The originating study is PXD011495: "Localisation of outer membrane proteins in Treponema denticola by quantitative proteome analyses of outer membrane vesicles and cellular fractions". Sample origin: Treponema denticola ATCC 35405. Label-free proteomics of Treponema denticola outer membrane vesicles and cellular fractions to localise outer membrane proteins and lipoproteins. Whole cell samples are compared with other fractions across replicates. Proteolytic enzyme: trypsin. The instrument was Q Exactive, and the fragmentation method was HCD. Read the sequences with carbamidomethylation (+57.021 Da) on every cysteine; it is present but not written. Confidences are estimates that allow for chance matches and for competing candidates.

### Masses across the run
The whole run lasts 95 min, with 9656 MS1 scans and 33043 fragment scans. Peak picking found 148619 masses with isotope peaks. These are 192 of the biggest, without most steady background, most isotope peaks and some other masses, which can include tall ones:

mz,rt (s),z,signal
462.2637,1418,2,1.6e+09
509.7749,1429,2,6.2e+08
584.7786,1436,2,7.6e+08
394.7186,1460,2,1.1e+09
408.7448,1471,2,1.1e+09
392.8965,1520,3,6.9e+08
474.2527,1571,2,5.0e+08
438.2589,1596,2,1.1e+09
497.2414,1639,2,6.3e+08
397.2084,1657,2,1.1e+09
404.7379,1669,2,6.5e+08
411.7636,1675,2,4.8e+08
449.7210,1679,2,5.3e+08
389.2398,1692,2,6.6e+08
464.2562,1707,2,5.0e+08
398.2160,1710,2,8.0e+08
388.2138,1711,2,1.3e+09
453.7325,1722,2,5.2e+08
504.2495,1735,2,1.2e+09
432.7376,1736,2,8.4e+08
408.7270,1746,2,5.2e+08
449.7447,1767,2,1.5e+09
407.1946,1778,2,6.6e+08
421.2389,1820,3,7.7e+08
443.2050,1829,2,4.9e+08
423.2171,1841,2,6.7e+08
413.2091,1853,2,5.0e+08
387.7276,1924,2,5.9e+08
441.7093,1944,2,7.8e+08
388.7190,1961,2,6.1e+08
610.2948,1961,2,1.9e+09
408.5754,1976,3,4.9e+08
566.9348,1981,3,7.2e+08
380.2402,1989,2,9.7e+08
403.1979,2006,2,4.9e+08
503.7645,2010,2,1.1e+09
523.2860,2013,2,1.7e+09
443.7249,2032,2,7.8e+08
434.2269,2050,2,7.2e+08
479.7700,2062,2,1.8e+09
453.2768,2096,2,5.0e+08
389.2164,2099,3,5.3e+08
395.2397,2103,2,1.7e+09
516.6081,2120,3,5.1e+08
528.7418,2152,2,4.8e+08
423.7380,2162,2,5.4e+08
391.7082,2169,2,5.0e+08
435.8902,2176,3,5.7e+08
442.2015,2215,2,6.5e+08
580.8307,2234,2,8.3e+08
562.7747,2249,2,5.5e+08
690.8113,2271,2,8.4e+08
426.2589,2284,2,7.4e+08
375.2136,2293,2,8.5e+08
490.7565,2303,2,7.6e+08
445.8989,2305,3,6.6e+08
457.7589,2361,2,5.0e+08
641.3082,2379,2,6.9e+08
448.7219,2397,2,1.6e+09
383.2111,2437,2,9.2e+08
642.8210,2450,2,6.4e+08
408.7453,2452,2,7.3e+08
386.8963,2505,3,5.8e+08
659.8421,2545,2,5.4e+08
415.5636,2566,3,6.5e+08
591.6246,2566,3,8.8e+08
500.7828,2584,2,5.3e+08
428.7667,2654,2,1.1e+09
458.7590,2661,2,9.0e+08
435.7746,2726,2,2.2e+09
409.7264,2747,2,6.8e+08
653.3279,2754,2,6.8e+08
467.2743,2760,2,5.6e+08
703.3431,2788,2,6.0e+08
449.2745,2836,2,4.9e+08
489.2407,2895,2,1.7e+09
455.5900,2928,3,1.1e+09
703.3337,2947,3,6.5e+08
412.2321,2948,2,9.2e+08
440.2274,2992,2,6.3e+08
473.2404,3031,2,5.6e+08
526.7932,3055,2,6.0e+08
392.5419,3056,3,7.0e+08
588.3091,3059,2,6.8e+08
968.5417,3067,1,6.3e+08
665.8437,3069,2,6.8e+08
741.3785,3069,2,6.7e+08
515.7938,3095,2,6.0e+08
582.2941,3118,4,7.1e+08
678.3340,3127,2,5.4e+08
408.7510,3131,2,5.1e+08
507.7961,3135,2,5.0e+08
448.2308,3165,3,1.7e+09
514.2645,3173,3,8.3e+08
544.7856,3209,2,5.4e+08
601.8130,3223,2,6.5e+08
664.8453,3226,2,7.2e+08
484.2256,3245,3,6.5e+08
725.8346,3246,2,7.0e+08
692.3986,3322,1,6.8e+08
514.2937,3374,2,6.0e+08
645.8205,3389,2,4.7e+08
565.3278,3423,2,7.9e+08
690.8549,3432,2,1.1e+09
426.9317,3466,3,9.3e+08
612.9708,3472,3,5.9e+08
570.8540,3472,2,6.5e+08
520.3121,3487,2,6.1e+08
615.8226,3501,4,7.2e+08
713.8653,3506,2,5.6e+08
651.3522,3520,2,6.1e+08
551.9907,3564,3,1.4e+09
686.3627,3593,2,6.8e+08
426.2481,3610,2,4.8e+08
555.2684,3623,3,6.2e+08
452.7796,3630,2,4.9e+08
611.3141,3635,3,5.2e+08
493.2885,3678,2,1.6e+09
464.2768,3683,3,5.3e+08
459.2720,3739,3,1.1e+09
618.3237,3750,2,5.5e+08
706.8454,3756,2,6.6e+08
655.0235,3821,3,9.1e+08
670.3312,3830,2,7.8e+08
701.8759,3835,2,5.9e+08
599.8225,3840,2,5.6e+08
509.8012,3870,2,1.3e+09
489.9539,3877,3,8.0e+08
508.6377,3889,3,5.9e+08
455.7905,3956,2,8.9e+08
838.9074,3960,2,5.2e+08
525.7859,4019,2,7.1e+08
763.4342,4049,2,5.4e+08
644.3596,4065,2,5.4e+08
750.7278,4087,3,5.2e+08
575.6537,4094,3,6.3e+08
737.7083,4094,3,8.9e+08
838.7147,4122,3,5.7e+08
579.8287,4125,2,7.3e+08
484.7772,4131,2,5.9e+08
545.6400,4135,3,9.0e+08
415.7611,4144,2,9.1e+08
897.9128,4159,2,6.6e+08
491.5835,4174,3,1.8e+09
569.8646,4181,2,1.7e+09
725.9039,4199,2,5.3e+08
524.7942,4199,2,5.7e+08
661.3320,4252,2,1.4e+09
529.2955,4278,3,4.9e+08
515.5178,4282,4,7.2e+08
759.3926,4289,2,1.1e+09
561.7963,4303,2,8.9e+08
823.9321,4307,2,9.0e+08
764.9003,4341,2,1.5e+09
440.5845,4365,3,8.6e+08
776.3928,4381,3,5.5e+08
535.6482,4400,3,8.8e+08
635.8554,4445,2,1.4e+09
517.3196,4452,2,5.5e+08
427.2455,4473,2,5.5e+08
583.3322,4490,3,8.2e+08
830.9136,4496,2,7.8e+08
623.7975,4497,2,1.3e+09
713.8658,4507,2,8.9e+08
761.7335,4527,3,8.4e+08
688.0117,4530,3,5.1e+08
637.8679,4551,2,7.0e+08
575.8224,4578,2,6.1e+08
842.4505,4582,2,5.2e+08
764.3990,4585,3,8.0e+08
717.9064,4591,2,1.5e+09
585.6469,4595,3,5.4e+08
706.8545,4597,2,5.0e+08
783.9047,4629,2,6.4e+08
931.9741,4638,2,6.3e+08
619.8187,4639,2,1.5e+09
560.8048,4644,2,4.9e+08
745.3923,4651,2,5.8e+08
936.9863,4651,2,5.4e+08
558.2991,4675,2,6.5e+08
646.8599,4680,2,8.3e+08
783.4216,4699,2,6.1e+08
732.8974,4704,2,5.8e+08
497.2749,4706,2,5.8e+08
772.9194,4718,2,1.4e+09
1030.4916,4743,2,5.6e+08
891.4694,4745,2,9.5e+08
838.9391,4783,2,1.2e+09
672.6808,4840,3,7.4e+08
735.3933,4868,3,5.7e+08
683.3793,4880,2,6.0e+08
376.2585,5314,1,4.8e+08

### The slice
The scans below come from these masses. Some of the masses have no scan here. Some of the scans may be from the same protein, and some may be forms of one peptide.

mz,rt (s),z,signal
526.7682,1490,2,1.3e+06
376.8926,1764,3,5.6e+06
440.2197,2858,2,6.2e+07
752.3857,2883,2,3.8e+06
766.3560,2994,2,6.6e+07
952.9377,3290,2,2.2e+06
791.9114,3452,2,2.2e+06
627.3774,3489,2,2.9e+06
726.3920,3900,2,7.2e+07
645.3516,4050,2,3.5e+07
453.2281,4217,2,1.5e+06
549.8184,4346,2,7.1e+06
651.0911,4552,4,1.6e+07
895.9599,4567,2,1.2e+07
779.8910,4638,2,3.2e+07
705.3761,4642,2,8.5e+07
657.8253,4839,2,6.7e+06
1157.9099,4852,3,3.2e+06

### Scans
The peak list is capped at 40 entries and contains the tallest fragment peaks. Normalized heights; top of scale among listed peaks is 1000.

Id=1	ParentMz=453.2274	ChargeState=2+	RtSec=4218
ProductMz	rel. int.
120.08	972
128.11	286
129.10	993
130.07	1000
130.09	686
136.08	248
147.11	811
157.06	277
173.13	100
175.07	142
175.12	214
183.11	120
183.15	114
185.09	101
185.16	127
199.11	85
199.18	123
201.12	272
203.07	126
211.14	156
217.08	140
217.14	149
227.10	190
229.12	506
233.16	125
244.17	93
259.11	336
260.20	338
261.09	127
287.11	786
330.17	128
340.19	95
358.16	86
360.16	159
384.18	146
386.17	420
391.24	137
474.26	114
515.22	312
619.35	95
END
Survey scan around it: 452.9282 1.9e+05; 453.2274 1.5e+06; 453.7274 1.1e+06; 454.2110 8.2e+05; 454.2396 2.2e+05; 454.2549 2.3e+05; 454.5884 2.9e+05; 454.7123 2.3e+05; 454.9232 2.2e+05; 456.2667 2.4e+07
Match: [Delta:H(2)C(2)]-MEVEMIK, fairly confident
Annotated peaks: 129.10 [y1-H2O+]; 130.07 [a1+]; 130.09 [y1-NH3+]; 147.11 [y1+]; 201.12 [EV-CO internal]; 229.12 [EV internal]; 259.11 [a2+]; 260.20 [y2+]; 261.09 [EM internal]; 287.11 [b2+]; 358.16 [EVE internal]; 360.16 [VEM internal]; 386.17 [b3+]; 391.24 [y3+]; 515.22 [b4+]; 619.35 [y5+]

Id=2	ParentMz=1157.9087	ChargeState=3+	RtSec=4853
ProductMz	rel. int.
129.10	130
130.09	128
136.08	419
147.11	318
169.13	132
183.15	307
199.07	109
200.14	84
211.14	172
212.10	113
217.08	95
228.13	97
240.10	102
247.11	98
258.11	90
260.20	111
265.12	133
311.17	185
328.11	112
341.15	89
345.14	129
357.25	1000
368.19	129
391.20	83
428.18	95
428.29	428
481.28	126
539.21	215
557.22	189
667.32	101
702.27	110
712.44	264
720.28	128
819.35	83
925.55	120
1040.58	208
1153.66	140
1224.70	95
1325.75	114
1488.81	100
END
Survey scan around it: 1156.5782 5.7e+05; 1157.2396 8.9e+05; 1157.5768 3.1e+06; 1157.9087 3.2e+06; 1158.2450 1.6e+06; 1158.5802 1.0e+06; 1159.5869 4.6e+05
Match: no confident match

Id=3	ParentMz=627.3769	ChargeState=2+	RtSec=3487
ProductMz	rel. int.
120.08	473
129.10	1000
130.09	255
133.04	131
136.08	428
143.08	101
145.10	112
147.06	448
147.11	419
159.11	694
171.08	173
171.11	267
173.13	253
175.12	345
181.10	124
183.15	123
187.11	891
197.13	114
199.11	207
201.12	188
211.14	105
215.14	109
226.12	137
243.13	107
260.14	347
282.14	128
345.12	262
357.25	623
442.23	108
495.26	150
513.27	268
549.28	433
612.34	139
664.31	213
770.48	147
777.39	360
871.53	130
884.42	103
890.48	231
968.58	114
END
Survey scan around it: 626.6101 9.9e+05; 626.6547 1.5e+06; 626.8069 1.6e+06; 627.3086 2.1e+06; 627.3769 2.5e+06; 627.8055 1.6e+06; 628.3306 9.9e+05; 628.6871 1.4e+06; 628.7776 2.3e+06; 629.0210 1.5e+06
Match: unidentified

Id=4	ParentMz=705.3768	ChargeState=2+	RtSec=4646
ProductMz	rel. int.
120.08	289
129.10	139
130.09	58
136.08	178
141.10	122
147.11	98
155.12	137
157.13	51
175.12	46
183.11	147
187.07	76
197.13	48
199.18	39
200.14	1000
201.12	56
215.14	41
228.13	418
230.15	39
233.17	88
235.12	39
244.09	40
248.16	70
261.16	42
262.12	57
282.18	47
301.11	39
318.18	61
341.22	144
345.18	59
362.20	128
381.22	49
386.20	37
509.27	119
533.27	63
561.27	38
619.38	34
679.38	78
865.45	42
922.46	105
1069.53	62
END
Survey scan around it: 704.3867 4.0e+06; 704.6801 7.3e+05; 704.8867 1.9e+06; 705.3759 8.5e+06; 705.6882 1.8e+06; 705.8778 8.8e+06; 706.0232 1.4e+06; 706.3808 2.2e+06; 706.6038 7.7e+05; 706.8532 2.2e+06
Match: NILFGGEGLFNTK, confident
Annotated peaks: 120.08 [Imm-F]; 129.10 [y1-H2O+]; 130.09 [y1-NH3+]; 147.11 [y1+]; 187.07 [GE internal]; 200.14 [a2+]; 228.13 [b2+]; 230.15 [y2-H2O+]; 233.17 [LF-CO internal]; 244.09 [GGE internal]; 248.16 [y2+]; 261.16 [LF internal]; 262.12 [FN internal]; 301.11 [GGEG internal]; 318.18 [LFG internal]; 341.22 [b3+]; 345.18 [y3-NH3+]; 362.20 [y3+]; 509.27 [y4+]; 679.38 [y6+]; 865.45 [y8+]; 922.46 [y9+]; 1069.53 [y10+]

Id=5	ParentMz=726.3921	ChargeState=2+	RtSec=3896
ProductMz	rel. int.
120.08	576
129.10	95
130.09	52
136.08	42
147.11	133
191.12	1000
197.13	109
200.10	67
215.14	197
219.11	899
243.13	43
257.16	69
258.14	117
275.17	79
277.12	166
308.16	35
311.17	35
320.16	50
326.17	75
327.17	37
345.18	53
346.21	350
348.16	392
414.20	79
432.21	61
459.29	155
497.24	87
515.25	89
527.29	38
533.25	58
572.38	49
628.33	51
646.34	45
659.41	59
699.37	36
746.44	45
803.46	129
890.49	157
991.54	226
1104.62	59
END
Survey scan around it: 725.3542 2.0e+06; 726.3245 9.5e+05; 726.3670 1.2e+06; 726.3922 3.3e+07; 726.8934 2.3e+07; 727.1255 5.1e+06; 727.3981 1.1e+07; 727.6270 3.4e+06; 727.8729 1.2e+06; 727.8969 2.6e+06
Match: AFEITSGSSLIAQK, confident
Annotated peaks: 120.08 [Imm-F]; 129.10 [y1-H2O+]; 130.09 [y1-NH3+]; 147.11 [y1+]; 191.12 [a2+]; 197.13 [IT-H2O internal]; 200.10 [AQ internal]; 215.14 [IT internal]; 219.11 [b2+]; 243.13 [EI internal]; 257.16 [y2-H2O+]; 258.14 [y2-NH3+]; 275.17 [y2+]; 277.12 [FE internal]; 320.16 [a3+]; 345.18 [GSSL internal]; 346.21 [y3+]; 348.16 [b3+]; 459.29 [y4+]; 572.38 [y5+]; 659.41 [y6+]; 746.44 [y7+]; 803.46 [y8+]; 890.49 [y9+]; 991.54 [y10+]; 1104.62 [y11+]

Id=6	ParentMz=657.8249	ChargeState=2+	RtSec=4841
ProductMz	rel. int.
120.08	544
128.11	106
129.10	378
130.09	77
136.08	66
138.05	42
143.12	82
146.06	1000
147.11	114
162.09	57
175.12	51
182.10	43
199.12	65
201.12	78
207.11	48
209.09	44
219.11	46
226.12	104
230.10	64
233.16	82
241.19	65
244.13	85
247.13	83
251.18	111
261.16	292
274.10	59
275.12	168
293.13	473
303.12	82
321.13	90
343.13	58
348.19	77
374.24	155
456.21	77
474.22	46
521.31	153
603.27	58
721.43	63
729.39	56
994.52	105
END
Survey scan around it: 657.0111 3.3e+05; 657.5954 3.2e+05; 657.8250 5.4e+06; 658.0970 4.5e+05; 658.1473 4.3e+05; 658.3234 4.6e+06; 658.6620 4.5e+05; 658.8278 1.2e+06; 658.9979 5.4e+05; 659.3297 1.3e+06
Match: [Delta:H(2)C(2)]-M[Oxidation]FSGESLFLNK, fairly confident
Annotated peaks: 120.08 [Imm-F]; 129.10 [y1-H2O+]; 130.09 [y1-NH3+]; 146.06 [a1+]; 147.11 [y1+]; 201.12 [SL internal]; 244.13 [y2-NH3+]; 261.16 [y2+]; 293.13 [a2+]; 303.12 [b2-H2O+]; 321.13 [b2+]; 348.19 [SLF internal]; 374.24 [y3+]; 521.31 [y4+]; 721.43 [y6+]; 994.52 [y9+]

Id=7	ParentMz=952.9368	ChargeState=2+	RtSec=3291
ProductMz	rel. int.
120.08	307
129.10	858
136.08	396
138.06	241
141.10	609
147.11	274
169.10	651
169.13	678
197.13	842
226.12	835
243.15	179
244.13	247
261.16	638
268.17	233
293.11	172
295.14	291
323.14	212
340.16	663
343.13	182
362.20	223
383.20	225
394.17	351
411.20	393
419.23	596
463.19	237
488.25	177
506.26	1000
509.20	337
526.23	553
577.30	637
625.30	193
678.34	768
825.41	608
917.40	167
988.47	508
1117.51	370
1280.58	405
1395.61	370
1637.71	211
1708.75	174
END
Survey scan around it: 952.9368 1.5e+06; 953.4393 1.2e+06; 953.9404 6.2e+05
Match: VPAGNADYEYFTASGTNK, confident
Annotated peaks: 120.08 [Imm-F]; 129.10 [y1-H2O+]; 136.08 [Imm-Y]; 141.10 [PA-CO internal]; 147.11 [y1+]; 169.10 [PA internal]; 169.13 [a2+]; 197.13 [b2+]; 226.12 [PAG internal]; 243.15 [y2-H2O+]; 244.13 [y2-NH3+]; 261.16 [y2+]; 268.17 [b3+]; 293.11 [YE internal]; 340.16 [PAGN internal]; 362.20 [y3+]; 411.20 [PAGNA internal]; 419.23 [y4+]; 488.25 [y5-H2O+]; 506.26 [y5+]; 526.23 [PAGNAD internal]; 577.30 [y6+]; 625.30 [b7+]; 678.34 [y7+]; 825.41 [y8+]; 917.40 [b9+]; 988.47 [y9+]; 1117.51 [y10+]; 1280.58 [y11+]; 1395.61 [y12+]; 1637.71 [y15+]; 1708.75 [y16+]

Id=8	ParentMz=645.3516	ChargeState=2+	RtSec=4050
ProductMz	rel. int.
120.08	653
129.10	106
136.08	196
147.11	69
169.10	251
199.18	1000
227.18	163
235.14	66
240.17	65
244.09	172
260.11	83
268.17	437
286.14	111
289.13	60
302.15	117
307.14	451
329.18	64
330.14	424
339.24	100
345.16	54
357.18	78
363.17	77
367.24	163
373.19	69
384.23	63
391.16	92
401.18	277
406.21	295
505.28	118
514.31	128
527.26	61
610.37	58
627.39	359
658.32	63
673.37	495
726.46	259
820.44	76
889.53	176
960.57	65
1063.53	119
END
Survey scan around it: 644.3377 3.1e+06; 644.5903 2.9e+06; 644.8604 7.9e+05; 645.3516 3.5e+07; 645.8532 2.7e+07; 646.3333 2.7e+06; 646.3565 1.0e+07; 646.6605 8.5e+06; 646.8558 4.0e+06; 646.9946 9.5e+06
Match: IIGDAFPAVVCK, confident
Annotated peaks: 120.08 [Imm-F]; 129.10 [y1-H2O+]; 147.11 [y1+]; 169.10 [PA internal]; 199.18 [a2+]; 227.18 [b2+]; 244.09 [GDA internal]; 260.11 [VC internal]; 268.17 [PAV internal]; 286.14 [IGD internal]; 289.13 [y2-H2O+]; 307.14 [y2+]; 357.18 [IGDA internal]; 367.24 [PAVV internal]; 391.16 [GDAF internal]; 406.21 [y3+]; 505.28 [y4+]; 527.26 [PAVVC internal]; 673.37 [y6+]; 820.44 [y7+]; 1063.53 [y10+]

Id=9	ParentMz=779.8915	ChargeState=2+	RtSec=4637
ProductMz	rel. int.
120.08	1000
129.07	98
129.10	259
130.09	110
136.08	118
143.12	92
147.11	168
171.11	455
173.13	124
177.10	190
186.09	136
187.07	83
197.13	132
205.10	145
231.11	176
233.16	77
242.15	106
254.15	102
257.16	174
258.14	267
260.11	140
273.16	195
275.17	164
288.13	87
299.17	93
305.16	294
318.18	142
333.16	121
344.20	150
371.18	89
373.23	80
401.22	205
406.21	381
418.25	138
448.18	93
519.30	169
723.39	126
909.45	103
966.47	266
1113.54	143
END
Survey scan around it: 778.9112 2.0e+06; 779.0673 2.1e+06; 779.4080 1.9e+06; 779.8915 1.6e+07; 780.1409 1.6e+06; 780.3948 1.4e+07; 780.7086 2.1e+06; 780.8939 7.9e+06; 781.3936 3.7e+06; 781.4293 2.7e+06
Match: LGAGFFGGEGFIMQK, confident
Annotated peaks: 120.08 [Imm-F]; 129.07 [GA internal]; 129.10 [y1-H2O+]; 130.09 [y1-NH3+]; 143.12 [a2+]; 147.11 [y1+]; 171.11 [b2+]; 177.10 [GF-CO internal]; 186.09 [GAG internal]; 187.07 [GE internal]; 205.10 [GF internal]; 242.15 [b3+]; 257.16 [y2-H2O+]; 258.14 [y2-NH3+]; 260.11 [MQ internal]; 275.17 [y2+]; 299.17 [b4+]; 318.18 [GFI internal]; 333.16 [GAGF internal]; 406.21 [y3+]; 519.30 [y4+]; 723.39 [y6+]; 909.45 [y8+]; 966.47 [y9+]; 1113.54 [y10+]

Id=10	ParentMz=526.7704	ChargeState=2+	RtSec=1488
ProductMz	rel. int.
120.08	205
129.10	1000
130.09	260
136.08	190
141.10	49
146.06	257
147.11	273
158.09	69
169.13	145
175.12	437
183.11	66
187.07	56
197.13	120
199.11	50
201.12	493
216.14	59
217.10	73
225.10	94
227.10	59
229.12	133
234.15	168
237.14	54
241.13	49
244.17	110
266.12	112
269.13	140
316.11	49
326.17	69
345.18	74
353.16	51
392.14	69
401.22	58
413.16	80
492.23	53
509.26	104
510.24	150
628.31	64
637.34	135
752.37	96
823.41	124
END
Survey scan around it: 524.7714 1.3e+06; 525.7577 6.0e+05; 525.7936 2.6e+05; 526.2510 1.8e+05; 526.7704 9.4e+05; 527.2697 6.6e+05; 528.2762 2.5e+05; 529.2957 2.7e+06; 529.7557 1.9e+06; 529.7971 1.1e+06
Match: KADEFVESK, fairly confident
Annotated peaks: 120.08 [Imm-F]; 129.10 [y1-H2O+]; 130.09 [y1-NH3+]; 147.11 [y1+]; 183.11 [b2-NH3+]; 216.14 [y2-H2O+]; 234.15 [y2+]; 345.18 [y3-H2O+]

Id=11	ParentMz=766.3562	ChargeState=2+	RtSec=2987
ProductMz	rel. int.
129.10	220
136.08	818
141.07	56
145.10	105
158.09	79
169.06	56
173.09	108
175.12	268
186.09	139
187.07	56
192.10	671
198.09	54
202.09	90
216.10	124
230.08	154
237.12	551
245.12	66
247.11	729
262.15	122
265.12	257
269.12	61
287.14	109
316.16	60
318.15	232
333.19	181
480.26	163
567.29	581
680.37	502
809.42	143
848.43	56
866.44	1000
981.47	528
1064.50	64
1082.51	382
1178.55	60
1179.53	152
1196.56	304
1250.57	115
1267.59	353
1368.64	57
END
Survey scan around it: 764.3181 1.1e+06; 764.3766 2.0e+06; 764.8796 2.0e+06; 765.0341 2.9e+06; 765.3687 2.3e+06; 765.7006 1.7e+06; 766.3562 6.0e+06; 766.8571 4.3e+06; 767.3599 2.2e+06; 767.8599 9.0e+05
Match: YTANTDGEISFASR, confident
Annotated peaks: 136.08 [Imm-Y]; 145.10 [TA-CO internal]; 158.09 [y1-NH3+]; 169.06 [GE-H2O internal]; 173.09 [TA internal]; 175.12 [y1+]; 186.09 [AN internal]; 187.07 [GE internal]; 198.09 [NT-H2O internal]; 216.10 [NT internal]; 237.12 [a2+]; 245.12 [y2-NH3+]; 247.11 [b2-H2O+]; 262.15 [y2+]; 265.12 [b2+]; 269.12 [TAN-H2O internal]; 287.14 [TAN internal]; 316.16 [y3-NH3+]; 318.15 [b3-H2O+]; 333.19 [y3+]; 480.26 [y4+]; 567.29 [y5+]; 680.37 [y6+]; 809.42 [y7+]; 848.43 [y8-H2O+]; 866.44 [y8+]; 981.47 [y9+]; 1064.50 [y10-H2O+]; 1082.51 [y10+]; 1178.55 [y11-H2O+]; 1179.53 [y11-NH3+]; 1196.56 [y11+]; 1250.57 [y12-NH3+]; 1267.59 [y12+]; 1368.64 [y13+]

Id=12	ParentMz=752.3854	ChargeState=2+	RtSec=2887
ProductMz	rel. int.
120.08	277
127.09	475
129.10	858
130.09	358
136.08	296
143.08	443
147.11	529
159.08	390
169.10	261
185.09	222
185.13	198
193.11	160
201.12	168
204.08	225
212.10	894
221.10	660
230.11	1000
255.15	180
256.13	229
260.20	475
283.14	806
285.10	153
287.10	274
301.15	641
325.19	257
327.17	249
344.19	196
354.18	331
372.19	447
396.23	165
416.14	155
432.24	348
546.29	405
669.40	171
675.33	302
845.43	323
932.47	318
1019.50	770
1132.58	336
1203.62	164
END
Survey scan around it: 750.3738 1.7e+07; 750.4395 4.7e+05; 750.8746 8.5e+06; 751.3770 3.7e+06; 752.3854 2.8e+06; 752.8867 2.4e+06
Match: AASAALSSGIENGDIK, confident
Annotated peaks: 129.10 [y1-H2O+]; 130.09 [y1-NH3+]; 143.08 [b2+]; 147.11 [y1+]; 159.08 [AS internal]; 185.13 [AL internal]; 201.12 [LS internal]; 212.10 [b3-H2O+]; 230.11 [b3+]; 260.20 [y2+]; 283.14 [b4-H2O+]; 287.10 [NGD internal]; 301.15 [b4+]; 344.19 [a5+]; 354.18 [b5-H2O+]; 372.19 [b5+]; 416.14 [ENGD internal]; 432.24 [y4+]; 546.29 [y5+]; 675.33 [y6+]; 845.43 [y8+]; 932.47 [y9+]; 1019.50 [y10+]; 1132.58 [y11+]; 1203.62 [y12+]

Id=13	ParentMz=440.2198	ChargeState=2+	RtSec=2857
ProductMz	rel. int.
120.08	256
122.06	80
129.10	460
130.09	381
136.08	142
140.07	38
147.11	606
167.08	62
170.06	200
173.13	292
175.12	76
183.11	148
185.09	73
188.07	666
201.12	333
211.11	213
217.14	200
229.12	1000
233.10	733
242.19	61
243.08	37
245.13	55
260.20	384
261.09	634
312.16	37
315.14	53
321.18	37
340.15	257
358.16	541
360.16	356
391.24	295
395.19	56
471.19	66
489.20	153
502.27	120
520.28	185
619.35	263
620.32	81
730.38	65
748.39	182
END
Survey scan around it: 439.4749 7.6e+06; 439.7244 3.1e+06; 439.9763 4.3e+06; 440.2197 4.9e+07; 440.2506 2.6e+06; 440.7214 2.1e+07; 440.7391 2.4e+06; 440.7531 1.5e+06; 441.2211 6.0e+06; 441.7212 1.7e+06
Relative to scan 1, this peptide measures about 26.02 Da lighter. Shared peaks include that scan's y1+, y2+, y3+ and y5+. Shifted by that mass: scan 1's b2+ to 261.09, b3+ to 360.16, b4+ to 489.20.
Match: MEVEMIK, confident
Annotated peaks: 129.10 [y1-H2O+]; 130.09 [y1-NH3+]; 147.11 [y1+]; 201.12 [EV-CO internal]; 211.11 [EV-H2O internal]; 217.14 [MI-CO internal]; 229.12 [EV internal]; 233.10 [a2+]; 242.19 [y2-H2O+]; 243.08 [b2-H2O+]; 245.13 [MI internal]; 260.20 [y2+]; 261.09 [b2+]; 340.15 [EVE-H2O internal]; 358.16 [EVE internal]; 360.16 [b3+]; 391.24 [y3+]; 471.19 [b4-H2O+]; 489.20 [b4+]; 502.27 [y4-H2O+]; 520.28 [y4+]; 619.35 [y5+]; 730.38 [y6-H2O+]; 748.39 [y6+]

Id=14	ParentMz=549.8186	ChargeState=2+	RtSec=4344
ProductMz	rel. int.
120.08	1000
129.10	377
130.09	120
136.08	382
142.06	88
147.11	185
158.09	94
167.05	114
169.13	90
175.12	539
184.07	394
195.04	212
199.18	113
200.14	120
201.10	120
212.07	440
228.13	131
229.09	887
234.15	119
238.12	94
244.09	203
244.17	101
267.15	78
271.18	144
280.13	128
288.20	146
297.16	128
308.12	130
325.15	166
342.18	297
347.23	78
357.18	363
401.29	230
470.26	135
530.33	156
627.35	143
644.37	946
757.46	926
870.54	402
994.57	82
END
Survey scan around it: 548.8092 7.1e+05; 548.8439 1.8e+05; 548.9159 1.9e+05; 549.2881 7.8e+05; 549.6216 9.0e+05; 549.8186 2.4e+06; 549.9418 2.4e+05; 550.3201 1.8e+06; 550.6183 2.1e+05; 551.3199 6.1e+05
Match: NNLINEIIR, confident
Annotated peaks: 158.09 [y1-NH3+]; 175.12 [y1+]; 200.14 [NL-CO internal]; 201.10 [a2+]; 212.07 [b2-NH3+]; 228.13 [NL internal]; 229.09 [b2+]; 244.09 [NE internal]; 271.18 [y2-NH3+]; 288.20 [y2+]; 325.15 [b3-NH3+]; 342.18 [b3+]; 357.18 [INE internal]; 401.29 [y3+]; 470.26 [LINE internal]; 530.33 [y4+]; 627.35 [y5-NH3+]; 644.37 [y5+]; 757.46 [y6+]; 870.54 [y7+]

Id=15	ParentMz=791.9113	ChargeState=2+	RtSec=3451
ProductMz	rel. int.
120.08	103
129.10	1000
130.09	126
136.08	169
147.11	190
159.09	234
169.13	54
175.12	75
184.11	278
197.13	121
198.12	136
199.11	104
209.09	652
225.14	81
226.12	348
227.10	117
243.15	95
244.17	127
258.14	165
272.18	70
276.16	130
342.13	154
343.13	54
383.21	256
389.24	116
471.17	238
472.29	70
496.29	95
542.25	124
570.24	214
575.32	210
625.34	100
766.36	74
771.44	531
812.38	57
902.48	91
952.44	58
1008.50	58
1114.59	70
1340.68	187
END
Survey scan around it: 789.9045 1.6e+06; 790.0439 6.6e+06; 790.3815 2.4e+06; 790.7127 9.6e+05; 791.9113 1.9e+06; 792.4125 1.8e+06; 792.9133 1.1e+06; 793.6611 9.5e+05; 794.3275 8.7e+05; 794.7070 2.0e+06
Match: NKPEDEVPVWIEK, confident
Annotated peaks: 129.10 [y1-H2O+]; 130.09 [y1-NH3+]; 147.11 [y1+]; 159.09 [Imm-W]; 225.14 [b2-H2O+]; 226.12 [b2-NH3+]; 243.15 [b2+]; 258.14 [y2-H2O+]; 276.16 [y2+]; 342.13 [PED internal]; 383.21 [PVW internal]; 389.24 [y3+]; 471.17 [PEDE internal]; 496.29 [PVWI internal]; 570.24 [PEDEV internal]; 575.32 [y4+]; 625.34 [PVWIE internal]; 771.44 [y6+]; 812.38 [b7+]; 1008.50 [b9+]; 1114.59 [y9+]; 1340.68 [y11+]

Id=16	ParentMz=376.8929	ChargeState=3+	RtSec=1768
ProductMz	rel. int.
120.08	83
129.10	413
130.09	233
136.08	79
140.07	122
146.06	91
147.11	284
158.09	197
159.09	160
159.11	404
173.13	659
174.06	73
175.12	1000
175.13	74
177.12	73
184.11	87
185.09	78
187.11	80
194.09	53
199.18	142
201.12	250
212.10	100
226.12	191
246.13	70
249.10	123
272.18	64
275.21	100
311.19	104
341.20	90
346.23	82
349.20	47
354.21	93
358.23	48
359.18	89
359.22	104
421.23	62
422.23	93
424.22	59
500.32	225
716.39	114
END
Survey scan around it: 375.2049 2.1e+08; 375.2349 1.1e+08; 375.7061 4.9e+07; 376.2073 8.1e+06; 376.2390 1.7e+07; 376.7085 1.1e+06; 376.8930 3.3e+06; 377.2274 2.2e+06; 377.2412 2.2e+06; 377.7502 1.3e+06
Match: ILSVSEPQKK, fairly confident
Annotated peaks: 129.10 [y1-H2O+]; 130.09 [y1-NH3+]; 147.11 [y1+]; 199.18 [a2+]; 275.21 [y2+]; 500.32 [y4+]; 716.39 [y6+]

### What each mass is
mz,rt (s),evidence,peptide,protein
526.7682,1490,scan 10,KADEFVESK,Lipoprotein (Q73PR6)
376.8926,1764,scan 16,ILSVSEPQKK,Lipoprotein (Q73PR6)
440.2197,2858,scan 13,MEVEMIK,TIGR00266 family protein (Q73PF4)
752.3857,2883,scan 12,AASAALSSGIENGDIK,Lipoprotein (Q73PR6)
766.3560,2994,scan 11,YTANTDGEISFASR,TIGR00266 family protein (Q73PF4)
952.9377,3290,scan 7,VPAGNADYEYFTASGTNK,Lipoprotein (Q73PR6)
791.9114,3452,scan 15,NKPEDEVPVWIEK,Lipoprotein (Q73PR6)
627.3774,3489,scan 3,unlabelled,-
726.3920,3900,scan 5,AFEITSGSSLIAQK,TIGR00266 family protein (Q73PF4)
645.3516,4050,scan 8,IIGDAFPAVVCK,TIGR00266 family protein (Q73PF4)
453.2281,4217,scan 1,[Delta:H(2)C(2)]-MEVEMIK,TIGR00266 family protein (Q73PF4)
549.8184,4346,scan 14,NNLINEIIR,Lipoprotein (Q73PR6)
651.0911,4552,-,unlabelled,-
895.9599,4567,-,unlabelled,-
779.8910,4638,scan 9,LGAGFFGGEGFIMQK,TIGR00266 family protein (Q73PF4)
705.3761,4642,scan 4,NILFGGEGLFNTK,TIGR00266 family protein (Q73PF4)
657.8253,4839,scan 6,[Delta:H(2)C(2)]-M[Oxidation]FSGESLFLNK,TIGR00266 family protein (Q73PF4)
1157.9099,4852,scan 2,unlabelled,-

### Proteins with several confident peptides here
- Scans 1, 4, 5, 6, 8, 9, 11 and 13: 7 peptides of TIGR00266 family protein (TDE_0845, Q73PF4). These scans cover residues 5-16, 53-77, 84-97, 117-131, 173-179 and 183-195 of its 224 residues.
- Scans 7, 10, 12, 14, 15 and 16: 6 peptides of Lipoprotein (TDE_0730, Q73PR6). These scans cover residues 27-57, 68-76, 158-175 and 187-202 of its 463 residues.